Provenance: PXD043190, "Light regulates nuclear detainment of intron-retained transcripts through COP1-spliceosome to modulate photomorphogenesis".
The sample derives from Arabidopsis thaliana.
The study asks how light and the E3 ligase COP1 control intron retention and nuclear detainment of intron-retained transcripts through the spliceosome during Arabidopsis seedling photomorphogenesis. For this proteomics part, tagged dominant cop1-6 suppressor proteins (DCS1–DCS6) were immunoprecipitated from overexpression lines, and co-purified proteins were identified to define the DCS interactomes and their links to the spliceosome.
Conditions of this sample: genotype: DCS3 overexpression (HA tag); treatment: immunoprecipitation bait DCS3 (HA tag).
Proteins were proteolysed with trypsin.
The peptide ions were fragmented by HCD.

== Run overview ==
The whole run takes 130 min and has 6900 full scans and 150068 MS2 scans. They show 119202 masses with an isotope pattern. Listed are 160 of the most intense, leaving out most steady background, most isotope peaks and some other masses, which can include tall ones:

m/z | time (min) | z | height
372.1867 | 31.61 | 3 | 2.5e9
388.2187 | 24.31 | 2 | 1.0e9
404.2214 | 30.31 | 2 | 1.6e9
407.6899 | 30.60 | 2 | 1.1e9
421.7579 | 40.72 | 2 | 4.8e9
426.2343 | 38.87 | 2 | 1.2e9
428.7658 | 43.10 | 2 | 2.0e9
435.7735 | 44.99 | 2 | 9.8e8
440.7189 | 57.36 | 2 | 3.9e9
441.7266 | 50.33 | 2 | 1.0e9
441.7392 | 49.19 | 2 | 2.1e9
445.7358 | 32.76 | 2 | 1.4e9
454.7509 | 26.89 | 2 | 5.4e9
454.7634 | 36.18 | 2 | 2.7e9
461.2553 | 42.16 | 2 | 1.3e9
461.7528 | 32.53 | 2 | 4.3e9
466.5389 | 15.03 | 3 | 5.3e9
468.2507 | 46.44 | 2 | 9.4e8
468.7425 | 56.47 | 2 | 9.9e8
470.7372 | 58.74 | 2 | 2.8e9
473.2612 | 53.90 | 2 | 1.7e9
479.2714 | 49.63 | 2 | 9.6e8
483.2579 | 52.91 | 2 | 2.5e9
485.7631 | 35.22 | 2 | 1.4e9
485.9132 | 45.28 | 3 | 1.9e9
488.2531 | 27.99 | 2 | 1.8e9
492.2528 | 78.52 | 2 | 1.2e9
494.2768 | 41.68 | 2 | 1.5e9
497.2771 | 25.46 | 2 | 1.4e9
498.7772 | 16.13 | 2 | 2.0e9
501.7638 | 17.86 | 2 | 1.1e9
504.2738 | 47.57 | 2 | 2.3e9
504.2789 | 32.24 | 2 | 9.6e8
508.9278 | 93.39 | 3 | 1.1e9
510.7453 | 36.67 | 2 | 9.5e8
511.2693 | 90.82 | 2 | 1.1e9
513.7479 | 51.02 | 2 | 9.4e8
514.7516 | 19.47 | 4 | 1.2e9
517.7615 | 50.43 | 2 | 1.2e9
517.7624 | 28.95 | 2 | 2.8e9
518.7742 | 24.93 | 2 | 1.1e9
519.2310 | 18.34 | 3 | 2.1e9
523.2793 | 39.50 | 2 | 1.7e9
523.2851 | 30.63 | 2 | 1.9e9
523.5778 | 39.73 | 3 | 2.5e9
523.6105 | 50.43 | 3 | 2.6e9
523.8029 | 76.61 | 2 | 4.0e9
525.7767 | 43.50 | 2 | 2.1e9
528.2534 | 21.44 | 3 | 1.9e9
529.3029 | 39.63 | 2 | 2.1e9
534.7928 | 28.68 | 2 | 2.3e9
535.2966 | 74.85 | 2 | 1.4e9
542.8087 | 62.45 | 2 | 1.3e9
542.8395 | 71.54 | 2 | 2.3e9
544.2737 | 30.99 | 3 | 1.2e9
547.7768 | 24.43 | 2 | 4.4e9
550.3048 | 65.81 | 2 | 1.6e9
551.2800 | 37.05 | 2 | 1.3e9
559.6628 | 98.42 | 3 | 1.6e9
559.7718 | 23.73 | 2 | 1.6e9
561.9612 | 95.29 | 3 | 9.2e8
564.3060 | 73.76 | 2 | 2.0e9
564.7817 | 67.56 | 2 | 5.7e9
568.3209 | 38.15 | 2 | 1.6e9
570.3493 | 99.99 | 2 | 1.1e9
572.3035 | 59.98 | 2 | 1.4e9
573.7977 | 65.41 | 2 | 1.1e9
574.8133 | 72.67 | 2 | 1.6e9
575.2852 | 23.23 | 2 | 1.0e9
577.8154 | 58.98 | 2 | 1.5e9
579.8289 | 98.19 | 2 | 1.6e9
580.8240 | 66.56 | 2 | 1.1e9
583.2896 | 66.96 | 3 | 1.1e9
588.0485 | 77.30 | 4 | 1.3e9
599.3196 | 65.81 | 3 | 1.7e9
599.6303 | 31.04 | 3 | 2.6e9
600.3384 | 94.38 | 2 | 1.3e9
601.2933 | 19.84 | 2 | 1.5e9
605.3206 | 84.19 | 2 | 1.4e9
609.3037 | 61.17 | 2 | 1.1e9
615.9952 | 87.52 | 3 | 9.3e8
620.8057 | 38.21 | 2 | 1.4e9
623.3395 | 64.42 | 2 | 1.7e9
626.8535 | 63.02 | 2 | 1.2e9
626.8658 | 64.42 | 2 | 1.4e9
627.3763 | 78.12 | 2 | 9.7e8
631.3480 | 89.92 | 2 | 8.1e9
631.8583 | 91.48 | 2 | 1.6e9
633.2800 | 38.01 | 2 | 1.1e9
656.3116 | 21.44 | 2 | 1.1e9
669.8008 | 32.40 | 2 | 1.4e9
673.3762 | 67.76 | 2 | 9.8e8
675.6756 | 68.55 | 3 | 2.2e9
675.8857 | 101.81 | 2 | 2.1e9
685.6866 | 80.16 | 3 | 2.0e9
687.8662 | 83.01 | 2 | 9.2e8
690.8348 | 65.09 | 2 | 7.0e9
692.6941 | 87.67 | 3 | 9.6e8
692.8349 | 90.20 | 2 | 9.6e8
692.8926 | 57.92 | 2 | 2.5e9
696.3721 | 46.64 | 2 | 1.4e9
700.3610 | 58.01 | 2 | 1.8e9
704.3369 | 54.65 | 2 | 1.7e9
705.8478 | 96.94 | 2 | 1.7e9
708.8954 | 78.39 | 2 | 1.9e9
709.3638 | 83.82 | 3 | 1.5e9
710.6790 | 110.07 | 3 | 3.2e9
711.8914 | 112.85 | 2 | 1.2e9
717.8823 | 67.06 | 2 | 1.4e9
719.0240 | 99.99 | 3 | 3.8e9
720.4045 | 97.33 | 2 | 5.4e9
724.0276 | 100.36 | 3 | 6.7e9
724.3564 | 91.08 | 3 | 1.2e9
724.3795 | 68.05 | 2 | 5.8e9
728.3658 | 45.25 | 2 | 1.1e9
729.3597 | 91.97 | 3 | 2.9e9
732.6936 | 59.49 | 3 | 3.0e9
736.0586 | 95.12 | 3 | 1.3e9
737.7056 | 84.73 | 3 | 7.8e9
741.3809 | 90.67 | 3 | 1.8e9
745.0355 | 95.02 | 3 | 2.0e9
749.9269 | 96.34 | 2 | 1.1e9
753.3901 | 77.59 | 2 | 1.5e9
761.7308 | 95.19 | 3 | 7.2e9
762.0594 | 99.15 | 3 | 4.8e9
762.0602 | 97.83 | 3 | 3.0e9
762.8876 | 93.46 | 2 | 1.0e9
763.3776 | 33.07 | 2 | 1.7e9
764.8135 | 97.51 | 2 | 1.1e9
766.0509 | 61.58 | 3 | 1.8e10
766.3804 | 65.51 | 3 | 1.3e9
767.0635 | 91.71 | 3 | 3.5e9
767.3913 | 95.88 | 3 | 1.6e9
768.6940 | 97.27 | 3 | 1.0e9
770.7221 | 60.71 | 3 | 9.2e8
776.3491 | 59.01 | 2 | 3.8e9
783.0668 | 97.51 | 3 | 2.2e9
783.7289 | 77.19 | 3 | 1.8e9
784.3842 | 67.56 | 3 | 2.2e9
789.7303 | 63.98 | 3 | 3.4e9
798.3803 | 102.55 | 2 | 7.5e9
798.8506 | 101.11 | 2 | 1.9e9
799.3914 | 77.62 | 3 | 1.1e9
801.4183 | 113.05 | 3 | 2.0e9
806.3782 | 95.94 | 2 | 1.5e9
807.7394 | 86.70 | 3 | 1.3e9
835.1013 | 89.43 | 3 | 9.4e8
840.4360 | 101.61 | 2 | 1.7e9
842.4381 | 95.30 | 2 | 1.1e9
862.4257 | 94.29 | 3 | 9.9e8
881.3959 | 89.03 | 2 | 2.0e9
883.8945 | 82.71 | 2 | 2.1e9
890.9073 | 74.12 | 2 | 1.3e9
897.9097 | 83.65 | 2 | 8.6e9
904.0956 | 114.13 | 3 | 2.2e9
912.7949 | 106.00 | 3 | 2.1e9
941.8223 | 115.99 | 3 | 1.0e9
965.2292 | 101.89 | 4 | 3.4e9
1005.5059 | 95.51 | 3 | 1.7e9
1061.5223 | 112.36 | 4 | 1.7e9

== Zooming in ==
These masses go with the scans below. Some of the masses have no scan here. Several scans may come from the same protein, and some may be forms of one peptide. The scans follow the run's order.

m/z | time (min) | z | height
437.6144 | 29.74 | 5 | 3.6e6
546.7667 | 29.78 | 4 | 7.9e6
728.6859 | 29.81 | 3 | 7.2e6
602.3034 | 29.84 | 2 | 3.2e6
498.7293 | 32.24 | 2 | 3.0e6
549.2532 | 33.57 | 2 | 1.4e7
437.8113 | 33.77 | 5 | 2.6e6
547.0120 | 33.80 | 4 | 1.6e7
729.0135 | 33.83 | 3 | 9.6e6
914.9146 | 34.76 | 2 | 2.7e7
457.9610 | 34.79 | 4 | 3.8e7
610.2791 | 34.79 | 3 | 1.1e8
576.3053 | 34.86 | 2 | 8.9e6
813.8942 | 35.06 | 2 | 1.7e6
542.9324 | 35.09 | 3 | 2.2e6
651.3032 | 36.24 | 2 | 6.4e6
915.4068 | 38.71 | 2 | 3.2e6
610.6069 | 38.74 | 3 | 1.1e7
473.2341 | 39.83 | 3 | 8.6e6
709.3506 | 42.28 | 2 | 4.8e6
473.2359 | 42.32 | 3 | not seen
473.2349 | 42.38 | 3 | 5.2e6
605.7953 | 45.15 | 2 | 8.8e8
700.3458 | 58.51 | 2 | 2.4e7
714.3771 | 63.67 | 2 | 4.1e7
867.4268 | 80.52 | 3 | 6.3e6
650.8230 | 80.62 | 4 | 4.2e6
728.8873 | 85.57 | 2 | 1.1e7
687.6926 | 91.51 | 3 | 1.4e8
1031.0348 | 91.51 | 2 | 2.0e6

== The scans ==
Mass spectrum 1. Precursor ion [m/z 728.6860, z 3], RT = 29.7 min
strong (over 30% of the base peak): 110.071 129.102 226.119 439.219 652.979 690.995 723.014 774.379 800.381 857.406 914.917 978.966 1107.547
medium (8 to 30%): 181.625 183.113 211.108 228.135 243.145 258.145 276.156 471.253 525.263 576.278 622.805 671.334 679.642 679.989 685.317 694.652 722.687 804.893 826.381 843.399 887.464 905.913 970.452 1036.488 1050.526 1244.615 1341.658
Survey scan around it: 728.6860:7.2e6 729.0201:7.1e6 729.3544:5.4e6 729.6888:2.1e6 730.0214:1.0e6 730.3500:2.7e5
Candidate: LNKDNGSNPHGYLPTHYEK - 99%
From: Pre-mRNA-processing-splicing factor 8A (PRP8A, Q9SSD2)
Fragment matches: 276.16 (y2), 439.22 (y3), 576.28 (y4), 774.38 (y6), 887.46 (y7), 1050.53 (y8), 1107.55 (y9), 1244.62 (y10), 622.81 (y10²⁺), 1341.66 (y11), 671.33 (y11²⁺), 800.38 (y14²⁺), 857.41 (y15²⁺), 914.92 (y16²⁺), 978.97 (y17²⁺), 652.98 (y17³⁺), 691.00 (y18³⁺), 228.14 (b2), 471.25 (b4), 843.40 (b8), 804.89 (b15²⁺), 129.10 (y1-H2O), 258.15 (y2-H2O), 905.91 (y16-H2O²⁺), 970.45 (y17-NH3²⁺), 211.11 (b2-NH3), 722.69 (p-H2O³⁺), 723.01 (p-NH3³⁺), 243.15 (int(NK)), 110.07 (immonium H)

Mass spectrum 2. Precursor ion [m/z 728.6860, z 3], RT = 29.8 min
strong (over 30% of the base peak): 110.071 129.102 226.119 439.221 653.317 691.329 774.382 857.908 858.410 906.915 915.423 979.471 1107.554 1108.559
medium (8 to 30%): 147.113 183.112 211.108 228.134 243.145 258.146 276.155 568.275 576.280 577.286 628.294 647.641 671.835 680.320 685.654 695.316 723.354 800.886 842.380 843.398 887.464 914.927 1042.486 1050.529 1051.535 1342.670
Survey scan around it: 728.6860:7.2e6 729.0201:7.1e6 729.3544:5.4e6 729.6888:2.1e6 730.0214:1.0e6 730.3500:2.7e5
The same precursor as scan 1 and at about the same time. The peaks in common include scan 1's y2, y3, y4, y6, y7, y8, y9 and y16²⁺.
Candidate: LNKDNGSNPHGYLPTHYEK - 99%
From: Pre-mRNA-processing-splicing factor 8A (PRP8A, Q9SSD2)
Fragment matches: 147.11 (y1), 276.16 (y2), 439.22 (y3), 576.28 (y4), 774.38 (y6), 887.46 (y7), 1050.53 (y8), 1107.55 (y9), 914.93 (y16²⁺), 228.13 (b2), 843.40 (b8), 129.10 (y1-H2O), 258.15 (y2-H2O), 211.11 (b2-NH3), 568.28 (b5-NH3), 110.07 (immonium H), 1051.54 (y8 isotope)

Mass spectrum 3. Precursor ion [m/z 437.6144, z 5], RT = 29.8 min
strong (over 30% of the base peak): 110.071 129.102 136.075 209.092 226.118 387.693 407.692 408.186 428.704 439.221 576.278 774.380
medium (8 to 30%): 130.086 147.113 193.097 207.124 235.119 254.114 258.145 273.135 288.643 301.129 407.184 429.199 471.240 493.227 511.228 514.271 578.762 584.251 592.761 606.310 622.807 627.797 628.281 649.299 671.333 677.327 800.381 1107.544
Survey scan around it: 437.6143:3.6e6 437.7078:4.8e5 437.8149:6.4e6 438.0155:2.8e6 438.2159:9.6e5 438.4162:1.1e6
The same neutral mass as scan 1, at another charge and at about the same time. Recurring here: that scan's y3, y4, y6, y9, y10²⁺, y11²⁺ and y14²⁺.
Candidate: LNKDNGSNPHGYLPTHYEK - 99%
From: Pre-mRNA-processing-splicing factor 8A (PRP8A, Q9SSD2)
Fragment matches: 147.11 (y1), 439.22 (y3), 576.28 (y4), 288.64 (y4²⁺), 677.33 (y5), 774.38 (y6), 387.69 (y6²⁺), 1107.54 (y9), 622.81 (y10²⁺), 671.33 (y11²⁺), 800.38 (y14²⁺), 649.30 (b12²⁺), 129.10 (y1-H2O), 130.09 (y1-NH3), 258.15 (y2-H2O), 207.12 (int(PH-CO)), 235.12 (int(PH)), 273.14 (int(HY-CO)), 301.13 (int(HY)), 110.07 (immonium H), 136.08 (immonium Y)

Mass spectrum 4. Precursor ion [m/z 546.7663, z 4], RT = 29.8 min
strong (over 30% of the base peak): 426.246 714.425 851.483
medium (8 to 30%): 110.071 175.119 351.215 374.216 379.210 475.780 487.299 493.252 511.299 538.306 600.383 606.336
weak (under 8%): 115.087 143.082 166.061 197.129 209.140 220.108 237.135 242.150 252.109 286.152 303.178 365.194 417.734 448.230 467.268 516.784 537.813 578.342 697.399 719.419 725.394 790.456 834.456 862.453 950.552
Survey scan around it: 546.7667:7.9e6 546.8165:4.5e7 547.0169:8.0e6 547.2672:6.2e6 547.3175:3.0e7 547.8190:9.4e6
Candidate: LNKDNGSNPHGYLPTHYEK - 60%
From: Pre-mRNA-processing-splicing factor 8A (PRP8A, Q9SSD2), if the peptide is right
Fragment matches: 110.07 (immonium H)

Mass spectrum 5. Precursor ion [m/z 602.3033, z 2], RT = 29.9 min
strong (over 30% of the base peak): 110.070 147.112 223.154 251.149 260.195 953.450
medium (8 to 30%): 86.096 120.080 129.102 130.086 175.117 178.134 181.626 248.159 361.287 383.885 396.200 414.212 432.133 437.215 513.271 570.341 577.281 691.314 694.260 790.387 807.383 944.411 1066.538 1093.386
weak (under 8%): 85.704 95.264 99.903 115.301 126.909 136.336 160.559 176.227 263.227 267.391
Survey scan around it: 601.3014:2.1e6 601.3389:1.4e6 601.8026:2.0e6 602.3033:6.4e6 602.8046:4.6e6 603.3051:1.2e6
Candidate: HIYVNSDDIK - 99%
From: Pre-mRNA-processing-splicing factor 8A (PRP8A, Q9SSD2) (or a close relative)
Fragment matches: 147.11 (y1), 260.20 (y2), 577.28 (y5), 691.31 (y6), 790.39 (y7), 953.45 (y8), 1066.54 (y9), 251.15 (b2), 414.21 (b3), 513.27 (b4), 944.41 (b8), 129.10 (y1-H2O), 130.09 (y1-NH3), 396.20 (b3-H2O), 223.15 (a2), 432.13 (int(NSDD)), 86.10 (immonium L/I), 110.07 (immonium H)

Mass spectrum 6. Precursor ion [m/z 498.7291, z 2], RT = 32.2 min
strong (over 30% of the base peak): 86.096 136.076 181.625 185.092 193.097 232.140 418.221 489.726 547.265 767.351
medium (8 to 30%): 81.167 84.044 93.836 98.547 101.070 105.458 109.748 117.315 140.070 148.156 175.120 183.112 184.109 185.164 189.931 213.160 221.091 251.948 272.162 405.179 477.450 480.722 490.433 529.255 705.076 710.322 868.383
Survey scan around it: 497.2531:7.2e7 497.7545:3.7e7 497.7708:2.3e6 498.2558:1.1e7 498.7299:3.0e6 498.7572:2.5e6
Candidate: QTGYEWGR - 99%
From: Pre-mRNA-processing-splicing factor 8A (PRP8A, Q9SSD2)
Fragment matches: 175.12 (y1), 232.14 (y2), 418.22 (y3), 547.27 (y4), 710.32 (y5), 767.35 (y6), 529.26 (y4-H2O), 101.07 (a1), 489.73 (p-H2O²⁺), 193.10 (int(GY-CO)), 221.09 (int(GY)), 84.04 (immonium E-H2O), 136.08 (immonium Y)

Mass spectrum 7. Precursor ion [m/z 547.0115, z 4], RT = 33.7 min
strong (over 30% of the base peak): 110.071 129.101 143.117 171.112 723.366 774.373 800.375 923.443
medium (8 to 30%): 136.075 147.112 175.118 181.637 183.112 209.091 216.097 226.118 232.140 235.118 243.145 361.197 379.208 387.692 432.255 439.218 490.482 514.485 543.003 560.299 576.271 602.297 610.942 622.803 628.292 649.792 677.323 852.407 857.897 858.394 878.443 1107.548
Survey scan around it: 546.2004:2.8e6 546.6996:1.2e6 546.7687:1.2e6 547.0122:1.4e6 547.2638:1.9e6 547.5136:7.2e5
Relative to scan 1, this peptide measures about 0.98 Da heavier. Recurring here: that scan's y3, y4, y6, y9, y10²⁺ and y14²⁺. Shifted by that mass, divided by the ion's charge: that scan's y15²⁺ to 857.90.
Candidate: LNKDN(deam)GSNPHGYLPTHYEK - 80%; LN(deam)KDNGSNPHGYLPTHYEK - 15%
From: Pre-mRNA-processing-splicing factor 8A (PRP8A, Q9SSD2)
Fragment matches, taking the likeliest candidate: 147.11 (y1), 439.22 (y3), 576.27 (y4), 677.32 (y5), 774.37 (y6), 387.69 (y6²⁺), 1107.55 (y9), 622.80 (y10²⁺), 800.38 (y14²⁺), 857.90 (y15²⁺), 649.79 (b12²⁺), 129.10 (y1-H2O), 110.07 (immonium H), 136.08 (immonium Y), 858.39 (y15²⁺ isotope)

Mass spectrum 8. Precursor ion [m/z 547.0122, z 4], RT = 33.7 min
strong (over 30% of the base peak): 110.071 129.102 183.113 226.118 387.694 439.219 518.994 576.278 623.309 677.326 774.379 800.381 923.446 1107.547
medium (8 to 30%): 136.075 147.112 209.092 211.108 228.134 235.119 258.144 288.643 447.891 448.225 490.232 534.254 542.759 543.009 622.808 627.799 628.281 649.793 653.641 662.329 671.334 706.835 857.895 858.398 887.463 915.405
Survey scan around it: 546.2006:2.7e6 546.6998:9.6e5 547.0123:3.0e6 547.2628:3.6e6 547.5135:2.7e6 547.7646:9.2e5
Relative to scan 1, the neutral mass is about 0.98 Da heavier. The peaks in common include scan 1's y3, y4, y6, y7, y9, y10²⁺, y11²⁺ and y14²⁺. Shifted by that mass, divided by the ion's charge: scan 1's y15²⁺ to 857.90, y16²⁺ to 915.41.
Candidate: LNKDN(deam)GSNPHGYLPTHYEK - 95%
From: Pre-mRNA-processing-splicing factor 8A (PRP8A, Q9SSD2)
Fragment matches: 147.11 (y1), 439.22 (y3), 576.28 (y4), 288.64 (y4²⁺), 677.33 (y5), 774.38 (y6), 387.69 (y6²⁺), 887.46 (y7), 1107.55 (y9), 622.81 (y10²⁺), 671.33 (y11²⁺), 447.89 (y11³⁺), 800.38 (y14²⁺), 857.90 (y15²⁺), 915.41 (y16²⁺), 490.23 (y17⁴⁺), 228.13 (b2), 649.79 (b12²⁺), 129.10 (y1-H2O), 258.14 (y2-H2O), 662.33 (y11-H2O²⁺), 211.11 (b2-NH3), 542.76 (p-NH3⁴⁺), 235.12 (int(PH)), 110.07 (immonium H), 136.08 (immonium Y), 448.23 (y11³⁺ isotope), 543.01 (p-NH3⁴⁺ isotope), 623.31 (y10²⁺ isotope), 858.40 (y15²⁺ isotope)

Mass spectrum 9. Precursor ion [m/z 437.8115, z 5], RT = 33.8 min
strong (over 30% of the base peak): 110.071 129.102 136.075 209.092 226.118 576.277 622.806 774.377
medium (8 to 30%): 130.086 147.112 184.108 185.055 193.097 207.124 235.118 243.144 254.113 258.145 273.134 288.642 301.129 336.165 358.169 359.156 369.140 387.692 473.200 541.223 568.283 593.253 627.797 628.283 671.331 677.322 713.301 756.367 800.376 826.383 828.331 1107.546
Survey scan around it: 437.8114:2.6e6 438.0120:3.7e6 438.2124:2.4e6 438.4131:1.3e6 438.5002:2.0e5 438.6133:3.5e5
Same neutral mass as scan 8, in a different charge state and at about the same time. The peaks in common include scan 8's y4²⁺, y5, y6, y6²⁺, y9, y10²⁺, y11²⁺ and y14²⁺.
Candidate: LNKDN(deam)GSNPHGYLPTHYEK - 60%; LN(deam)KDNGSNPHGYLPTHYEK - 25%
From: Pre-mRNA-processing-splicing factor 8A (PRP8A, Q9SSD2), if the peptide is right
Fragment matches, taking the likeliest candidate: 147.11 (y1), 576.28 (y4), 288.64 (y4²⁺), 677.32 (y5), 774.38 (y6), 387.69 (y6²⁺), 1107.55 (y9), 622.81 (y10²⁺), 671.33 (y11²⁺), 800.38 (y14²⁺), 129.10 (y1-H2O), 130.09 (y1-NH3), 258.15 (y2-H2O), 756.37 (y6-H2O), 207.12 (int(PH-CO)), 235.12 (int(PH)), 243.14 (int(NK)), 273.13 (int(HY-CO)), 301.13 (int(HY)), 336.17 (int(PTH)), 358.17 (int(NKD)), 359.16 (int(KDN(deam))), 473.20 (int(NKDN(deam))), 568.28 (int(PHGYL)), 110.07 (immonium H), 136.08 (immonium Y)

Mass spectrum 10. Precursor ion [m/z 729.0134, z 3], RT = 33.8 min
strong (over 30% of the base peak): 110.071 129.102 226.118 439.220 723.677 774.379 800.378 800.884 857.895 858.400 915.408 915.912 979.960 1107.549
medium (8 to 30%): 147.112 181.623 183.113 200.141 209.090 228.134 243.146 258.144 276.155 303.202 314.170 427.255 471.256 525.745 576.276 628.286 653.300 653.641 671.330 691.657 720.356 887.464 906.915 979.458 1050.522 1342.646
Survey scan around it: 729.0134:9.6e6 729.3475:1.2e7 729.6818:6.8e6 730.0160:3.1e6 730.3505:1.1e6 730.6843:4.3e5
The same neutral mass as scan 8, at another charge and at about the same time. Recurring here: that scan's y4, y6, y7, y9, y11²⁺, y14²⁺, y15²⁺ and y16²⁺.
Candidate: LNKDN(deam)GSNPHGYLPTHYEK - 90%; LNKDNGSN(deam)PHGYLPTHYEK - 5%
From: Pre-mRNA-processing-splicing factor 8A (PRP8A, Q9SSD2)
Fragment matches, taking the likeliest candidate: 147.11 (y1), 276.16 (y2), 439.22 (y3), 576.28 (y4), 774.38 (y6), 887.46 (y7), 1050.52 (y8), 1107.55 (y9), 671.33 (y11²⁺), 800.38 (y14²⁺), 857.90 (y15²⁺), 915.41 (y16²⁺), 979.46 (y17²⁺), 228.13 (b2), 471.26 (b4), 129.10 (y1-H2O), 258.14 (y2-H2O), 200.14 (a2), 243.15 (int(NK)), 110.07 (immonium H), 800.88 (y14²⁺ isotope), 858.40 (y15²⁺ isotope), 915.91 (y16²⁺ isotope), 979.96 (y17²⁺ isotope)

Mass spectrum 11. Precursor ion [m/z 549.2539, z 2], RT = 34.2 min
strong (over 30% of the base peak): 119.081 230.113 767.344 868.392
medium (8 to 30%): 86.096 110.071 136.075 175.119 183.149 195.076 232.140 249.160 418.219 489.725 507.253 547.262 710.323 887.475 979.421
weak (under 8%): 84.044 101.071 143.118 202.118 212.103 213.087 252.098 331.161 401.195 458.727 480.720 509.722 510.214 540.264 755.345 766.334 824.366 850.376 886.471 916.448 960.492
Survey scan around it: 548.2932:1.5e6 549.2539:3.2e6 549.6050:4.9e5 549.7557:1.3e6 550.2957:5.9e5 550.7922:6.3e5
Against scan 6, the neutral mass is about 101.05 Da heavier. Recurring here: that scan's y1, y2, y3, y4, y5 and y6.
Candidate: TQTGYEWGR - 99%
From: Pre-mRNA-processing-splicing factor 8A (PRP8A, Q9SSD2)
Fragment matches: 175.12 (y1), 232.14 (y2), 418.22 (y3), 547.26 (y4), 710.32 (y5), 767.34 (y6), 868.39 (y7), 230.11 (b2), 331.16 (b3), 401.20 (y3-NH3), 850.38 (y7-H2O), 979.42 (y8-NH3), 489.73 (y8-H2O²⁺), 212.10 (b2-H2O), 213.09 (b2-NH3), 202.12 (a2), 84.04 (immonium E-H2O), 101.07 (immonium Q), 136.08 (immonium Y)

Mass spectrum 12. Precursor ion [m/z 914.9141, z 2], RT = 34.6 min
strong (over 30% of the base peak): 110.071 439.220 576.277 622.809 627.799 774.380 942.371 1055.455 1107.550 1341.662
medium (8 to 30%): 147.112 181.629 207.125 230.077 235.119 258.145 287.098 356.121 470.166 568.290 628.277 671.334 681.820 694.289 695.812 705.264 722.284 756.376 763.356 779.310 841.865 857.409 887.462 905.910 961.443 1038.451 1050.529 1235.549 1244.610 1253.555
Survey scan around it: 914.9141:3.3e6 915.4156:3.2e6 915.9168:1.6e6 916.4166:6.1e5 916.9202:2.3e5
Against scan 3, this peptide measures about 355.22 Da lighter. Shared peaks include scan 3's y1, y3, y4, y6, y9, y10²⁺ and y11²⁺.
Candidate: DNGSNPHGYLPTHYEK - 99%
From: Pre-mRNA-processing-splicing factor 8A (PRP8A, Q9SSD2)
Fragment matches: 147.11 (y1), 439.22 (y3), 576.28 (y4), 774.38 (y6), 887.46 (y7), 1050.53 (y8), 1107.55 (y9), 1244.61 (y10), 622.81 (y10²⁺), 1341.66 (y11), 671.33 (y11²⁺), 857.41 (y15²⁺), 230.08 (b2), 287.10 (b3), 722.28 (b7), 779.31 (b8), 942.37 (b9), 1055.46 (b10), 1253.56 (b12), 695.81 (b13²⁺), 841.87 (b15²⁺), 258.15 (y2-H2O), 756.38 (y6-H2O), 763.36 (y13-NH3²⁺), 356.12 (b4-H2O), 470.17 (b5-H2O), 705.26 (b7-NH3), 1235.55 (b12-H2O), 694.29 (a7), 905.91 (p-H2O²⁺), 207.13 (int(PH-CO)), 235.12 (int(PH)), 568.29 (int(PHGYL)), 628.28 (int(PTHYE)), 110.07 (immonium H)

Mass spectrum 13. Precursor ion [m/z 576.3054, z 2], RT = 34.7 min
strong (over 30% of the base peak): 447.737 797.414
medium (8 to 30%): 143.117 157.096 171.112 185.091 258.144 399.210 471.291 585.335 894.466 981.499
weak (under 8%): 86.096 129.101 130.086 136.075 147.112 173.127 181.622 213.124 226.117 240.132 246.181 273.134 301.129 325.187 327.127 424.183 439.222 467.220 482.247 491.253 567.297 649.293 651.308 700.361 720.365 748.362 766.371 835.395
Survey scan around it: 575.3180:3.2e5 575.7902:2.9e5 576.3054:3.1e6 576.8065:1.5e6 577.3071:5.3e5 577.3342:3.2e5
Candidate: GISPPDNPQVK - 99%
From: Pre-mRNA-processing-splicing factor 8A (PRP8A, Q9SSD2) (or a close relative)
Fragment matches: 147.11 (y1), 246.18 (y2), 471.29 (y4), 585.34 (y5), 700.36 (y6), 797.41 (y7), 399.21 (y7²⁺), 894.47 (y8), 447.74 (y8²⁺), 981.50 (y9), 491.25 (y9²⁺), 171.11 (b2), 258.14 (b3), 129.10 (y1-H2O), 130.09 (y1-NH3), 439.22 (y8-NH3²⁺), 482.25 (y9-H2O²⁺), 240.13 (b3-H2O), 143.12 (a2), 567.30 (p-H2O²⁺), 157.10 (int(SP-CO)), 185.09 (int(SP)), 226.12 (int(PQ)), 325.19 (int(PQV)), 327.13 (int(PDN)), 424.18 (int(PPDN)), 649.29 (int(PPDNPQ)), 651.31 (int(PDNPQV)), 86.10 (immonium L/I)

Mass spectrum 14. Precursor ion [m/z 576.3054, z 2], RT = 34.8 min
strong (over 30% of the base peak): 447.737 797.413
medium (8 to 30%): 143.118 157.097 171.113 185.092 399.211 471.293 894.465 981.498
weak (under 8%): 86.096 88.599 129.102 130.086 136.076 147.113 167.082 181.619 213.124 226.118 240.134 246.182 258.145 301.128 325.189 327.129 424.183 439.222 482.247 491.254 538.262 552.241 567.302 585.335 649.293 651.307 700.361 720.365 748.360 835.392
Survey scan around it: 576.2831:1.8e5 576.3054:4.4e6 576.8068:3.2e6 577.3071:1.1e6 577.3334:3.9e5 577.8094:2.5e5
The same precursor as scan 13 and at about the same time. Shared peaks include scan 13's y5, y6, y7, y7²⁺, y8, y8²⁺, y9 and y9²⁺.
Candidate: GISPPDNPQVK - 99%
From: Pre-mRNA-processing-splicing factor 8A (PRP8A, Q9SSD2) (or a close relative)
Fragment matches: 147.11 (y1), 246.18 (y2), 471.29 (y4), 585.34 (y5), 700.36 (y6), 797.41 (y7), 399.21 (y7²⁺), 894.47 (y8), 447.74 (y8²⁺), 981.50 (y9), 491.25 (y9²⁺), 171.11 (b2), 258.15 (b3), 129.10 (y1-H2O), 130.09 (y1-NH3), 439.22 (y8-NH3²⁺), 482.25 (y9-H2O²⁺), 240.13 (b3-H2O), 143.12 (a2), 567.30 (p-H2O²⁺), 157.10 (int(SP-CO)), 167.08 (int(SP-H2O)), 185.09 (int(SP)), 226.12 (int(PQ)), 325.19 (int(PQV)), 327.13 (int(PDN)), 424.18 (int(PPDN)), 552.24 (int(PDNPQ)), 649.29 (int(PPDNPQ)), 651.31 (int(PDNPQV)), 86.10 (immonium L/I)

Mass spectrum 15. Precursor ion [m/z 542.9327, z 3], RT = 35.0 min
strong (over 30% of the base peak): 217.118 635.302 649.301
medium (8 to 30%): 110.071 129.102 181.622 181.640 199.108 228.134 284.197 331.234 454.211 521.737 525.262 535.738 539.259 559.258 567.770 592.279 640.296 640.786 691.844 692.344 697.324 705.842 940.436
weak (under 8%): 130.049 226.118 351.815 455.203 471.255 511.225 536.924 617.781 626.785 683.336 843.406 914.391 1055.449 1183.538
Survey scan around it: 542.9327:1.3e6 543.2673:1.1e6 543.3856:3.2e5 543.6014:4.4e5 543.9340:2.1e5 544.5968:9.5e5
Relative to scan 1, the neutral mass is about 557.26 Da lighter. Recurring here: scan 1's b2, b4 and b8. Moved by the same mass: that scan's y6 to 217.12 (y2 here).
Candidate: LNKDNGSNPHGYLPT - 99%
From: Pre-mRNA-processing-splicing factor 8A (PRP8A, Q9SSD2)
Fragment matches: 217.12 (y2), 228.13 (b2), 471.26 (b4), 843.41 (b8), 940.44 (b9), 539.26 (b10²⁺), 567.77 (b11²⁺), 649.30 (b12²⁺), 705.84 (b13²⁺), 199.11 (y2-H2O), 559.26 (b11-NH3²⁺), 640.30 (b12-H2O²⁺), 640.79 (b12-NH3²⁺), 697.32 (b13-NH3²⁺), 536.92 (p-H2O³⁺), 455.20 (int(PHGY)), 110.07 (immonium H)

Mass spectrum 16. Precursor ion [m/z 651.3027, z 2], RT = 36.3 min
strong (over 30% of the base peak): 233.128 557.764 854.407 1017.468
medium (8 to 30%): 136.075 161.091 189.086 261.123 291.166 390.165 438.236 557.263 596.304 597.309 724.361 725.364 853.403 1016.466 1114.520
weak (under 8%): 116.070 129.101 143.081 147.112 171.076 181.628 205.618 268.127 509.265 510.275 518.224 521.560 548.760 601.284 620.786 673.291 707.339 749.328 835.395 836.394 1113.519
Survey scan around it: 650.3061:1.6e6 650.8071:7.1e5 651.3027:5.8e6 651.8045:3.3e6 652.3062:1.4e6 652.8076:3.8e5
Candidate: TSPYEQSAFGSK - 99%
From: Pre-mRNA-processing-splicing factor 8A (PRP8A, Q9SSD2)
Fragment matches: 147.11 (y1), 291.17 (y3), 438.24 (y4), 596.30 (y6), 724.36 (y7), 853.40 (y8), 1016.47 (y9), 1113.52 (y10), 557.26 (y10²⁺), 189.09 (b2), 129.10 (y1-H2O), 707.34 (y7-NH3), 835.40 (y8-H2O), 171.08 (b2-H2O), 268.13 (b3-H2O), 161.09 (a2), 390.17 (int(PYE)), 518.22 (int(PYEQ)), 136.08 (immonium Y)

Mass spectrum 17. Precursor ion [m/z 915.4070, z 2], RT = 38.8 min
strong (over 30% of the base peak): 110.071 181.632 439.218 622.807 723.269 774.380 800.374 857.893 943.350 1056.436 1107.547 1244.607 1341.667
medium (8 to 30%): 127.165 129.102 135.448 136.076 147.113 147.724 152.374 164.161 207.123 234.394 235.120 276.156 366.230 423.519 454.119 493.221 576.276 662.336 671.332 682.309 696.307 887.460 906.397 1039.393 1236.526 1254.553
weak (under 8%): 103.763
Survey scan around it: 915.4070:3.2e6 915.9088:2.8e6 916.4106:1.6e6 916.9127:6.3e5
Compared with scan 12, the neutral mass is about 0.99 Da heavier. Shared peaks include that scan's y4, y6, y7, y9, y10, y10²⁺, y11 and y11²⁺. Moved by the same mass, divided by the ion's charge: scan 12's b7 to 723.27, b9 to 943.35, b10 to 1056.44, b13²⁺ to 696.31, y15²⁺ to 857.89.
Candidate: DN(deam)GSNPHGYLPTHYEK - 98%
From: Pre-mRNA-processing-splicing factor 8A (PRP8A, Q9SSD2)
Fragment matches: 147.11 (y1), 276.16 (y2), 439.22 (y3), 576.28 (y4), 774.38 (y6), 887.46 (y7), 1107.55 (y9), 1244.61 (y10), 622.81 (y10²⁺), 1341.67 (y11), 671.33 (y11²⁺), 800.37 (y14²⁺), 857.89 (y15²⁺), 723.27 (b7), 943.35 (b9), 1056.44 (b10), 696.31 (b13²⁺), 129.10 (y1-H2O), 1236.53 (b12-H2O), 906.40 (p-H2O²⁺), 207.12 (int(PH-CO)), 235.12 (int(PH)), 110.07 (immonium H), 136.08 (immonium Y)

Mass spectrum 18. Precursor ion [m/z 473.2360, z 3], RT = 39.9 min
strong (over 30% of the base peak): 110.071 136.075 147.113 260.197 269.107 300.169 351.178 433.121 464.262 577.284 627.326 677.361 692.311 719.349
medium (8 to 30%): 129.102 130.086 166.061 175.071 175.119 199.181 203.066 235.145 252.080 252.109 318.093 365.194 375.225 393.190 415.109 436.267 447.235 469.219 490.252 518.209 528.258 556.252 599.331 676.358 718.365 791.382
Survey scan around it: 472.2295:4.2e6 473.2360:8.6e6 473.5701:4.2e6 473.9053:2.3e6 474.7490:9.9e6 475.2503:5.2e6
Against scan 5, the neutral mass is about 214.09 Da heavier. Shared peaks include that scan's y1, y2 and y5.
Candidate: VNHIYVN(deam)SDDIK - 99%
From: Pre-mRNA-processing-splicing factor 8A (PRP8A, Q9SSD2) (or a close relative)
Fragment matches: 147.11 (y1), 260.20 (y2), 375.23 (y3), 490.25 (y4), 577.28 (y5), 692.31 (y6), 791.38 (y7), 351.18 (b3), 464.26 (b4), 627.33 (b5), 129.10 (y1-H2O), 130.09 (y1-NH3), 447.24 (b4-NH3), 436.27 (a4), 599.33 (a5), 175.07 (int(N(deam)S-CO)), 203.07 (int(N(deam)S)), 252.11 (int(NH)), 318.09 (int(N(deam)SD)), 365.19 (int(NHI)), 433.12 (int(N(deam)SDD)), 528.26 (int(NHIY)), 110.07 (immonium H), 136.08 (immonium Y)

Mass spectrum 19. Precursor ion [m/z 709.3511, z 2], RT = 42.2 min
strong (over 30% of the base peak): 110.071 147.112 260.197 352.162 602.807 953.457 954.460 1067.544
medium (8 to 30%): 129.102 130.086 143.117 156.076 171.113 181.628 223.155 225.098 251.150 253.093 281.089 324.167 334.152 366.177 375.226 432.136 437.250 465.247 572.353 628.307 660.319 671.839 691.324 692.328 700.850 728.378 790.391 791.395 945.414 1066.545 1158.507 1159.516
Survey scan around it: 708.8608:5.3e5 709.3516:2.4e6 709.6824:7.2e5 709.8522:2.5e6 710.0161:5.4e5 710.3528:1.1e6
Same neutral mass as scan 18, at another charge, but 2 min later. A modification may sit on another residue here, which would move the fragments between the two sites. The peaks in common include that scan's y1, y2 and y3.
Candidate: VN(deam)HIYVNSDDIK - 90%
From: Pre-mRNA-processing-splicing factor 8A (PRP8A, Q9SSD2) (or a close relative)
Fragment matches: 147.11 (y1), 260.20 (y2), 375.23 (y3), 691.32 (y6), 790.39 (y7), 953.46 (y8), 1066.55 (y9), 352.16 (b3), 465.25 (b4), 628.31 (b5), 1158.51 (b10), 129.10 (y1-H2O), 130.09 (y1-NH3), 334.15 (b3-H2O), 324.17 (a3), 437.25 (a4), 700.85 (p-NH3²⁺), 223.16 (int(HI-CO)), 225.10 (int(N(deam)H-CO)), 251.15 (int(HI)), 253.09 (int(N(deam)H)), 366.18 (int(N(deam)HI)), 432.14 (int(NSDD)), 110.07 (immonium H)

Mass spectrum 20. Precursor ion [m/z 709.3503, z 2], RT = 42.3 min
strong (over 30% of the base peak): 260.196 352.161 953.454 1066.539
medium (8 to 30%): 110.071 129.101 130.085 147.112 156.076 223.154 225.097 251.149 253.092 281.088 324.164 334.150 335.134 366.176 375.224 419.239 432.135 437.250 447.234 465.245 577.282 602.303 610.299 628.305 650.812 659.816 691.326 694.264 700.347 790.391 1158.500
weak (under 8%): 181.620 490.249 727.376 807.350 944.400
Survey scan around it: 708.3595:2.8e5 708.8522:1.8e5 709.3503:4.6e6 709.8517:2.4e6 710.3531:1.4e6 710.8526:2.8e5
Same neutral mass as scan 18, at another charge, but 2 min later. A modification may sit on another residue here, which would move the fragments between the two sites. The peaks in common include that scan's y1, y2, y3, y4 and y5.
Candidate: VN(deam)HIYVNSDDIK - 99%
From: Pre-mRNA-processing-splicing factor 8A (PRP8A, Q9SSD2) (or a close relative)
Fragment matches: 147.11 (y1), 260.20 (y2), 375.22 (y3), 490.25 (y4), 577.28 (y5), 691.33 (y6), 790.39 (y7), 953.45 (y8), 1066.54 (y9), 602.30 (y10²⁺), 659.82 (y11²⁺), 352.16 (b3), 465.25 (b4), 628.31 (b5), 727.38 (b6), 1158.50 (b10), 129.10 (y1-H2O), 130.09 (y1-NH3), 650.81 (y11-H2O²⁺), 334.15 (b3-H2O), 335.13 (b3-NH3), 447.23 (b4-H2O), 610.30 (b5-H2O), 324.16 (a3), 437.25 (a4), 700.35 (p-H2O²⁺), 223.15 (int(HI-CO)), 225.10 (int(N(deam)H-CO)), 251.15 (int(HI)), 253.09 (int(N(deam)H)), 366.18 (int(N(deam)HI)), 432.14 (int(NSDD)), 110.07 (immonium H)

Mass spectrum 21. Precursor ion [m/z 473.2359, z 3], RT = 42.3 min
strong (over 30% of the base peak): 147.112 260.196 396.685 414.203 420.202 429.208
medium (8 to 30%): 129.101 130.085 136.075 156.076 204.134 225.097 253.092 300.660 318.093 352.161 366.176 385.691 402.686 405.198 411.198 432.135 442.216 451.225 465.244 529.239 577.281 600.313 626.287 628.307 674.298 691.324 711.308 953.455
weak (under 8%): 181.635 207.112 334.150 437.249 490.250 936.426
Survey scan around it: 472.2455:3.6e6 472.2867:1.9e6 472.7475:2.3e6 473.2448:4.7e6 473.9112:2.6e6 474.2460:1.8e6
Same neutral mass as scan 20, at another charge and at about the same time. Recurring here: that scan's b4, b5, y1, y2, y4, y5, y6 and y8.
Candidate: VN(deam)HIYVNSDDIK - 95%
From: Pre-mRNA-processing-splicing factor 8A (PRP8A, Q9SSD2) (or a close relative)
Fragment matches: 147.11 (y1), 260.20 (y2), 490.25 (y4), 577.28 (y5), 691.32 (y6), 953.46 (y8), 352.16 (b3), 465.24 (b4), 628.31 (b5), 129.10 (y1-H2O), 130.09 (y1-NH3), 674.30 (y6-NH3), 936.43 (y8-NH3), 334.15 (b3-H2O), 437.25 (a4), 600.31 (a5), 318.09 (int(SDD)), 366.18 (int(N(deam)HI)), 432.14 (int(NSDD)), 529.24 (int(N(deam)HIY)), 136.08 (immonium Y)

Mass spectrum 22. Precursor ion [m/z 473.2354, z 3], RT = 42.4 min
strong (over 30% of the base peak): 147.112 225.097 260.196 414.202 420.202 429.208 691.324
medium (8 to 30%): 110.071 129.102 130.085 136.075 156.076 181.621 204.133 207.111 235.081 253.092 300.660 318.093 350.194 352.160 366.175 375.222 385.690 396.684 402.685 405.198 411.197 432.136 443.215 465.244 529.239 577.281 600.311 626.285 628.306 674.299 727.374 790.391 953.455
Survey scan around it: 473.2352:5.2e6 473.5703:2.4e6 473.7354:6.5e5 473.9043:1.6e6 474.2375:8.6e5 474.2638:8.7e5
Same precursor as scan 21 and at about the same time. Shared peaks include scan 21's b3, b4, b5, y1, y2, y5, y6 and y8.
Candidate: VN(deam)HIYVNSDDIK - 95%
From: Pre-mRNA-processing-splicing factor 8A (PRP8A, Q9SSD2) (or a close relative)
Fragment matches: 147.11 (y1), 260.20 (y2), 375.22 (y3), 577.28 (y5), 691.32 (y6), 790.39 (y7), 953.46 (y8), 352.16 (b3), 465.24 (b4), 628.31 (b5), 727.37 (b6), 129.10 (y1-H2O), 130.09 (y1-NH3), 674.30 (y6-NH3), 600.31 (a5), 318.09 (int(SDD)), 366.18 (int(N(deam)HI)), 432.14 (int(NSDD)), 529.24 (int(N(deam)HIY)), 110.07 (immonium H), 136.08 (immonium Y)

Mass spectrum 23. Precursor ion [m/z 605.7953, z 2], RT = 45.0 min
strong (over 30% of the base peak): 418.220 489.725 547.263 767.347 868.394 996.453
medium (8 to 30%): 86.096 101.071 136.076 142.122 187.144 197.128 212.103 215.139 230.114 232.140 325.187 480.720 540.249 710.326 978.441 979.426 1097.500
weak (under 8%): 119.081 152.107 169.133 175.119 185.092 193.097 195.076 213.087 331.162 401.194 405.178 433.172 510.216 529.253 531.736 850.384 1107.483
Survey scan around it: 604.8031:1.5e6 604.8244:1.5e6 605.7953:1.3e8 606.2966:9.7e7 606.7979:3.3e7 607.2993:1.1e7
Compared with scan 11, the neutral mass is about 113.08 Da heavier. The peaks in common include that scan's y1, y2, y3, y4, y5, y6 and y7.
Candidate: LTQTGYEWGR - 99%
From: Pre-mRNA-processing-splicing factor 8A (PRP8A, Q9SSD2)
Fragment matches: 175.12 (y1), 232.14 (y2), 418.22 (y3), 547.26 (y4), 710.33 (y5), 767.35 (y6), 868.39 (y7), 996.45 (y8), 1097.50 (y9), 215.14 (b2), 401.19 (y3-NH3), 529.25 (y4-H2O), 850.38 (y7-H2O), 978.44 (y8-H2O), 979.43 (y8-NH3), 489.73 (y8-H2O²⁺), 540.25 (y9-H2O²⁺), 197.13 (b2-H2O), 325.19 (b3-H2O), 187.14 (a2), 212.10 (int(TQ-H2O)), 230.11 (int(TQ)), 331.16 (int(TQT)), 86.10 (immonium L/I), 101.07 (immonium Q), 136.08 (immonium Y)

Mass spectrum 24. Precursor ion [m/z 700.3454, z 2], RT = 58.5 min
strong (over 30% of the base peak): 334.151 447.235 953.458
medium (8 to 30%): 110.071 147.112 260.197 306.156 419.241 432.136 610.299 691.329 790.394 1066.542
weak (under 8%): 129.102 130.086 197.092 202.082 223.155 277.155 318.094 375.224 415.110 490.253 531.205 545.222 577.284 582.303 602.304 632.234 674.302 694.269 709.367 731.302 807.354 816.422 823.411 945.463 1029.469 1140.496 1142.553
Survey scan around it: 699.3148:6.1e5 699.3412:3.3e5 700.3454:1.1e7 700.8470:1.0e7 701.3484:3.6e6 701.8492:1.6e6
Against scan 22, the neutral mass is about 18.01 Da lighter. The peaks in common include scan 22's y1, y2, y3, y5, y6, y7 and y8. Moved by the same mass: scan 22's b3 to 334.15, b4 to 447.24, b5 to 610.30, b6 to 709.37.
Candidate: VN(-nh3)HIYVNSDDIK - 75%
From: Pre-mRNA-processing-splicing factor 8A (PRP8A, Q9SSD2) (or a close relative), if the peptide is right
Fragment matches: 147.11 (y1), 260.20 (y2), 375.22 (y3), 490.25 (y4), 577.28 (y5), 691.33 (y6), 790.39 (y7), 953.46 (y8), 1066.54 (y9), 602.30 (y10²⁺), 197.09 (b2), 334.15 (b3), 447.24 (b4), 610.30 (b5), 709.37 (b6), 823.41 (b7), 1140.50 (b10), 129.10 (y1-H2O), 130.09 (y1-NH3), 674.30 (y6-NH3), 306.16 (a3), 419.24 (a4), 582.30 (a5), 202.08 (int(NS)), 277.16 (int(IY)), 318.09 (int(SDD)), 432.14 (int(NSDD)), 110.07 (immonium H)

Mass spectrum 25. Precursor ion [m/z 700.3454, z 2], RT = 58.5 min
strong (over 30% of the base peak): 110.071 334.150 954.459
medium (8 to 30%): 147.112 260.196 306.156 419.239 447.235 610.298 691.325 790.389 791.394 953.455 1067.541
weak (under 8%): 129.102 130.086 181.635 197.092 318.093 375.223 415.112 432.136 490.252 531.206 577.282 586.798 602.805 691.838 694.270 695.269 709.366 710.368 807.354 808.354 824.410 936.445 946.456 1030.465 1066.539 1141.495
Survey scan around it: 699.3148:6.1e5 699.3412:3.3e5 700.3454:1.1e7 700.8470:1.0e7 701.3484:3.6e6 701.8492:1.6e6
Against scan 22, this peptide measures about 18.01 Da lighter. Recurring here: that scan's y1, y2, y3, y5, y6, y7 and y8. Moved by the same mass: scan 22's b3 to 334.15, b4 to 447.24, b5 to 610.30, b6 to 709.37.
Candidate: VN(-nh3)HIYVNSDDIK - 75%
From: Pre-mRNA-processing-splicing factor 8A (PRP8A, Q9SSD2) (or a close relative), if the peptide is right
Fragment matches: 147.11 (y1), 260.20 (y2), 375.22 (y3), 490.25 (y4), 577.28 (y5), 691.33 (y6), 790.39 (y7), 953.46 (y8), 1066.54 (y9), 197.09 (b2), 334.15 (b3), 447.24 (b4), 610.30 (b5), 709.37 (b6), 129.10 (y1-H2O), 130.09 (y1-NH3), 306.16 (a3), 419.24 (a4), 691.84 (p-NH3²⁺), 318.09 (int(SDD)), 432.14 (int(NSDD)), 110.07 (immonium H), 791.39 (y7 isotope)

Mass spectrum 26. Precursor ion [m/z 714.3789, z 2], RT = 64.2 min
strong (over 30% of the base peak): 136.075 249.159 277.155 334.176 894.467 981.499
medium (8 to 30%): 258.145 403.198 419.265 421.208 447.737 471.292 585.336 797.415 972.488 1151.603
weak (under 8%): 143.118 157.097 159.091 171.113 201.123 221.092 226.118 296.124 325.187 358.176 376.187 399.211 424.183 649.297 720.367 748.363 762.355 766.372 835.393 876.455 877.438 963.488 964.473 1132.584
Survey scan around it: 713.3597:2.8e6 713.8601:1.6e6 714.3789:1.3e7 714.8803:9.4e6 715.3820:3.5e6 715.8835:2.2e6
Compared with scan 13, the neutral mass is about 276.15 Da heavier. The peaks in common include that scan's y4, y5, y7, y7²⁺, y8, y8²⁺ and y9.
Candidate: LYGISPPDNPQVK - 99%
From: Pre-mRNA-processing-splicing factor 8A (PRP8A, Q9SSD2) (or a close relative)
Fragment matches: 471.29 (y4), 585.34 (y5), 797.42 (y7), 399.21 (y7²⁺), 894.47 (y8), 447.74 (y8²⁺), 981.50 (y9), 1151.60 (y11), 277.16 (b2), 334.18 (b3), 876.46 (y8-H2O), 877.44 (y8-NH3), 963.49 (y9-H2O), 964.47 (y9-NH3), 249.16 (a2), 143.12 (int(GI-CO)), 171.11 (int(GI)), 201.12 (int(IS)), 221.09 (int(YG)), 226.12 (int(PQ)), 258.15 (int(GIS)), 325.19 (int(PQV)), 421.21 (int(YGIS)), 424.18 (int(PPDN)), 649.30 (int(PPDNPQ)), 136.08 (immonium Y)

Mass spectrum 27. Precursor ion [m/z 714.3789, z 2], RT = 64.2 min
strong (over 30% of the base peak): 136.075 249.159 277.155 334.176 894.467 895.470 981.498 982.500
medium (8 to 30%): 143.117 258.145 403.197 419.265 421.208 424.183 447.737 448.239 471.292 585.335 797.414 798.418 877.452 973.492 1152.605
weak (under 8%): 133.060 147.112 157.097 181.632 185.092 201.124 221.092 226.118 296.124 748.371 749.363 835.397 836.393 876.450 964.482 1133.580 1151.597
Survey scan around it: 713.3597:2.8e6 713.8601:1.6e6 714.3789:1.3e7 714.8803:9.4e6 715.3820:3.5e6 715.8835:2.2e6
The same precursor as scan 26 and at about the same time. Recurring here: scan 26's b3, y4, y5, y7, y8, y8²⁺, y9 and y11.
Candidate: LYGISPPDNPQVK - 99%
From: Pre-mRNA-processing-splicing factor 8A (PRP8A, Q9SSD2) (or a close relative)
Fragment matches: 147.11 (y1), 471.29 (y4), 585.34 (y5), 797.41 (y7), 894.47 (y8), 447.74 (y8²⁺), 981.50 (y9), 1151.60 (y11), 277.16 (b2), 334.18 (b3), 876.45 (y8-H2O), 249.16 (a2), 157.10 (int(SP-CO)), 185.09 (int(SP)), 201.12 (int(IS)), 221.09 (int(YG)), 226.12 (int(PQ)), 258.15 (int(GIS)), 421.21 (int(YGIS)), 424.18 (int(PPDN)), 136.08 (immonium Y), 798.42 (y7 isotope)

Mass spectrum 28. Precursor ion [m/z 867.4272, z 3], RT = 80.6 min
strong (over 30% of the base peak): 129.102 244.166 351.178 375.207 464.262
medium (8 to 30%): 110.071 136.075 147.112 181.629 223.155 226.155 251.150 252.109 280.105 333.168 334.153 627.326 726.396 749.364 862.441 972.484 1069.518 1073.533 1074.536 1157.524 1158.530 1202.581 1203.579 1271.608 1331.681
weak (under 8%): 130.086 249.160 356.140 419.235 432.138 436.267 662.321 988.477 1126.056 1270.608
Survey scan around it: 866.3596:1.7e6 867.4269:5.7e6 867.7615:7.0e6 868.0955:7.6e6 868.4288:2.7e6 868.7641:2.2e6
Against scan 18, the neutral mass is about 1182.57 Da heavier. Shared peaks include that scan's b3, b4, b5 and y1.
Candidate: VNHIYVNSDDIKETGYTYIMPK - 99%
From: Pre-mRNA-processing-splicing factor 8A (PRP8A, Q9SSD2) (or a close relative)
Fragment matches: 147.11 (y1), 244.17 (y2), 375.21 (y3), 972.48 (y8), 1073.53 (y9), 1202.58 (y10), 351.18 (b3), 464.26 (b4), 627.33 (b5), 726.40 (b6), 1157.52 (b10), 1270.61 (b11), 129.10 (y1-H2O), 130.09 (y1-NH3), 226.16 (y2-H2O), 333.17 (b3-H2O), 334.15 (b3-NH3), 436.27 (a4), 223.16 (int(HI-CO)), 251.15 (int(HI)), 252.11 (int(NH)), 432.14 (int(NSDD)), 110.07 (immonium H), 136.08 (immonium Y), 1074.54 (y9 isotope), 1158.53 (b10 isotope), 1203.58 (y10 isotope), 1271.61 (b11 isotope)

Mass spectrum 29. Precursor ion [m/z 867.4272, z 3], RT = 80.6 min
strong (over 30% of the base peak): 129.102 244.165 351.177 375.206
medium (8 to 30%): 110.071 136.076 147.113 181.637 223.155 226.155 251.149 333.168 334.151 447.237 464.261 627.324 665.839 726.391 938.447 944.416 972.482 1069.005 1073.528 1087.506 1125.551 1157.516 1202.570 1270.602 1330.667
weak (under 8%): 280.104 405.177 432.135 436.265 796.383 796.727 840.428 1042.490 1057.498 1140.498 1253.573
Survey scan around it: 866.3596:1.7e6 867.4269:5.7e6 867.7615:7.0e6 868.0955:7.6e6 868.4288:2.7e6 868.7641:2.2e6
Same precursor as scan 28 and at about the same time. The peaks in common include scan 28's b10, b11, y1, y2, y3, y8, y9 and y10.
Candidate: VNHIYVNSDDIKETGYTYIMPK - 99%
From: Pre-mRNA-processing-splicing factor 8A (PRP8A, Q9SSD2) (or a close relative)
Fragment matches: 147.11 (y1), 244.17 (y2), 375.21 (y3), 972.48 (y8), 1073.53 (y9), 1202.57 (y10), 1330.67 (y11), 665.84 (y11²⁺), 1069.01 (y18²⁺), 1125.55 (y19²⁺), 351.18 (b3), 464.26 (b4), 627.32 (b5), 726.39 (b6), 840.43 (b7), 1042.49 (b9), 1157.52 (b10), 1270.60 (b11), 129.10 (y1-H2O), 226.16 (y2-H2O), 333.17 (b3-H2O), 334.15 (b3-NH3), 447.24 (b4-NH3), 1140.50 (b10-NH3), 1253.57 (b11-NH3), 436.27 (a4), 223.16 (int(HI-CO)), 251.15 (int(HI)), 432.14 (int(NSDD)), 110.07 (immonium H), 136.08 (immonium Y)

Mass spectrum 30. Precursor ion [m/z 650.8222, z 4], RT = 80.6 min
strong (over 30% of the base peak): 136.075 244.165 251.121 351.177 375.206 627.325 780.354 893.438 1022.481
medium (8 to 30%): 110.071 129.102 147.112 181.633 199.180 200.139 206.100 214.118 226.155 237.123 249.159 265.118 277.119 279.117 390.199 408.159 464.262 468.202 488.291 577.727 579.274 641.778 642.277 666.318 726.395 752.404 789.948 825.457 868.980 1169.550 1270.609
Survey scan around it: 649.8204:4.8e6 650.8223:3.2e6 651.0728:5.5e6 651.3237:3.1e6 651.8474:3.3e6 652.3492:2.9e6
Same neutral mass as scan 28, in a different charge state and at about the same time. Shared peaks include scan 28's b3, b4, b5, b6, b11, y1, y2 and y3.
Candidate: VNHIYVNSDDIKETGYTYIMPK - 99%
From: Pre-mRNA-processing-splicing factor 8A (PRP8A, Q9SSD2) (or a close relative)
Fragment matches: 147.11 (y1), 244.17 (y2), 375.21 (y3), 488.29 (y4), 752.40 (y6), 214.12 (b2), 351.18 (b3), 464.26 (b4), 627.33 (b5), 726.40 (b6), 1270.61 (b11), 129.10 (y1-H2O), 226.16 (y2-H2O), 237.12 (int(YT-CO)), 265.12 (int(YT)), 110.07 (immonium H), 136.08 (immonium Y)
Further peaks fit a co-eluting peptide: MFEINFENEK/2 at m/z 650.80, with 279.12 (b2), 390.20 (y3), 408.16 (b3), 780.35 (y6), 893.44 (y7), 1022.48 (y8), 1169.55 (y9)

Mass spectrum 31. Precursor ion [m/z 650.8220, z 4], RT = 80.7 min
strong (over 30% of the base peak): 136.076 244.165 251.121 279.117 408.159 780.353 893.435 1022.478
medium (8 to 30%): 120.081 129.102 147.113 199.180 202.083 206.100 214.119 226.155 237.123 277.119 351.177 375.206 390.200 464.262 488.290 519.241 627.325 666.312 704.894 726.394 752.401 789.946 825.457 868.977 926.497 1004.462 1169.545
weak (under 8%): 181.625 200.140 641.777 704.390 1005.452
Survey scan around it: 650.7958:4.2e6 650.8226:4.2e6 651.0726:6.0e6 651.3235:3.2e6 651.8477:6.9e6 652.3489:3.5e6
The same precursor as scan 30 and at about the same time. Shared peaks include scan 30's b4, b5, b6, y1, y2, y3, y4 and y6.
Candidate: VNHIYVNSDDIKETGYTYIMPK - 90%
From: Pre-mRNA-processing-splicing factor 8A (PRP8A, Q9SSD2) (or a close relative)
Fragment matches: 147.11 (y1), 244.17 (y2), 375.21 (y3), 488.29 (y4), 752.40 (y6), 214.12 (b2), 351.18 (b3), 464.26 (b4), 627.33 (b5), 726.39 (b6), 129.10 (y1-H2O), 226.16 (y2-H2O), 136.08 (immonium Y)
Further peaks fit a co-eluting peptide: MFEINFENEK/2 at m/z 650.80, with 279.12 (b2), 390.20 (y3), 408.16 (b3), 519.24 (y4), 666.31 (y5), 780.35 (y6), 893.44 (y7), 1022.48 (y8), 1169.55 (y9)

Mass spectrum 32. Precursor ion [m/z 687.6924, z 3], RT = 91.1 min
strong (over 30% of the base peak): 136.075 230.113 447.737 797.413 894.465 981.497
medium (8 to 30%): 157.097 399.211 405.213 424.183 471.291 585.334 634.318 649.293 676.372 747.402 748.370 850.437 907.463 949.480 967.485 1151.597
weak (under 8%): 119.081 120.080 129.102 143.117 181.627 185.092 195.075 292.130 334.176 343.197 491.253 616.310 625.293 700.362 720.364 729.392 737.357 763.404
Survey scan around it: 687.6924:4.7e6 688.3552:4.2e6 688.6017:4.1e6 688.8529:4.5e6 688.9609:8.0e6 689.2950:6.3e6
Compared with scan 26, this peptide measures about 633.31 Da heavier. The peaks in common include that scan's y4, y5, y7, y7²⁺, y8, y8²⁺, y9 and y11. Shifted by that mass: scan 26's b3 to 967.49 (b9 here).
Candidate: TQIAGYLYGISPPDNPQVK - 99%
From: Pre-mRNA-processing-splicing factor 8A (PRP8A, Q9SSD2) (or a close relative)
Fragment matches: 471.29 (y4), 585.33 (y5), 700.36 (y6), 797.41 (y7), 399.21 (y7²⁺), 894.47 (y8), 447.74 (y8²⁺), 981.50 (y9), 491.25 (y9²⁺), 1151.60 (y11), 230.11 (b2), 343.20 (b3), 634.32 (b6), 747.40 (b7), 967.49 (b9), 129.10 (y1-H2O), 616.31 (b6-H2O), 729.39 (b7-H2O), 949.48 (b9-H2O), 157.10 (int(SP-CO)), 185.09 (int(SP)), 292.13 (int(AGY)), 334.18 (int(GYL)), 405.21 (int(IAGY)), 424.18 (int(PPDN)), 649.29 (int(PPDNPQ)), 136.08 (immonium Y)
Further peaks fit a co-eluting peptide: SQDHGVLLVGFGSSGYAPIR/3 at m/z 687.36, with 676.37 (y6), 737.36 (b7), 763.40 (y7), 850.44 (b8), 907.46 (y9)

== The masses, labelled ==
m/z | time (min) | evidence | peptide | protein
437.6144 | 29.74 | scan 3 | LNKDNGSNPHGYLPTHYEK | PRP8A
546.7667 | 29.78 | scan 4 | LNKDNGSNPHGYLPTHYEK (uncertain) | PRP8A, if the peptide is right
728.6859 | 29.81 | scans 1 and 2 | LNKDNGSNPHGYLPTHYEK | PRP8A
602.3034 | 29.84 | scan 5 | HIYVNSDDIK | PRP8A (or a close relative)
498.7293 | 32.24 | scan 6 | QTGYEWGR | PRP8A
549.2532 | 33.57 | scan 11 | TQTGYEWGR | PRP8A
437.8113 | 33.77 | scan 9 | LNKDN(deam)GSNPHGYLPTHYEK (uncertain) | PRP8A, if the peptide is right
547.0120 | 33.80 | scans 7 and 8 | LNKDN(deam)GSNPHGYLPTHYEK | PRP8A
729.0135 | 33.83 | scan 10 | LNKDN(deam)GSNPHGYLPTHYEK (site uncertain) | PRP8A
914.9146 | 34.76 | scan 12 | DNGSNPHGYLPTHYEK | PRP8A
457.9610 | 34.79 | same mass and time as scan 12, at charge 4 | DNGSNPHGYLPTHYEK | PRP8A
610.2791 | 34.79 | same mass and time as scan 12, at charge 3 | DNGSNPHGYLPTHYEK | PRP8A
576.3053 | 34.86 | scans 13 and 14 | GISPPDNPQVK | PRP8A (or a close relative)
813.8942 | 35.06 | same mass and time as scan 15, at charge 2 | LNKDNGSNPHGYLPT | PRP8A
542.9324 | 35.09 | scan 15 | LNKDNGSNPHGYLPT | PRP8A
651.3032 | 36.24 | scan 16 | TSPYEQSAFGSK | PRP8A
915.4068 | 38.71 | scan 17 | DN(deam)GSNPHGYLPTHYEK | PRP8A
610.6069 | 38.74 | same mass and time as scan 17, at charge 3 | DN(deam)GSNPHGYLPTHYEK | PRP8A
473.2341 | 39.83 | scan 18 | VNHIYVN(deam)SDDIK | PRP8A (or a close relative)
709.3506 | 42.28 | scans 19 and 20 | VN(deam)HIYVNSDDIK | PRP8A (or a close relative)
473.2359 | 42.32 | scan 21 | VN(deam)HIYVNSDDIK | PRP8A (or a close relative)
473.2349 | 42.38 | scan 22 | VN(deam)HIYVNSDDIK | PRP8A (or a close relative)
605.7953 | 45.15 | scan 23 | LTQTGYEWGR | PRP8A
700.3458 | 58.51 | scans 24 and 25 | VN(-nh3)HIYVNSDDIK (uncertain) | PRP8A (or a close relative), if the peptide is right
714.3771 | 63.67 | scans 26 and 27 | LYGISPPDNPQVK | PRP8A (or a close relative)
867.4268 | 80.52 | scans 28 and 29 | VNHIYVNSDDIKETGYTYIMPK | PRP8A (or a close relative)
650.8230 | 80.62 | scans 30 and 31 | VNHIYVNSDDIKETGYTYIMPK | PRP8A (or a close relative)
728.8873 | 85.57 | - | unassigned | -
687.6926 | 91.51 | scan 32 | TQIAGYLYGISPPDNPQVK | PRP8A (or a close relative)
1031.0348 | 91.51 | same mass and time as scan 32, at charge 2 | TQIAGYLYGISPPDNPQVK | PRP8A (or a close relative)

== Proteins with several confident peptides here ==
- Scans 1, 2, 3, 5, 6, 7, 8, 10, 11, 12, 13, 14, 15, 16, 17, 18, 19, 20, 21, 22, 23, 26, 27, 28, 29, 30, 31 and 32: 13 peptides of Pre-mRNA-processing-splicing factor 8A (PRP8A, Q9SSD2). These scans cover residues 2083-2094, 2111-2132, 2146-2164 and 2254-2282 of its 2359 residues. 6 of the peptides could also come from a close relative. Scans 4, 9, 24 and 25 may belong here too.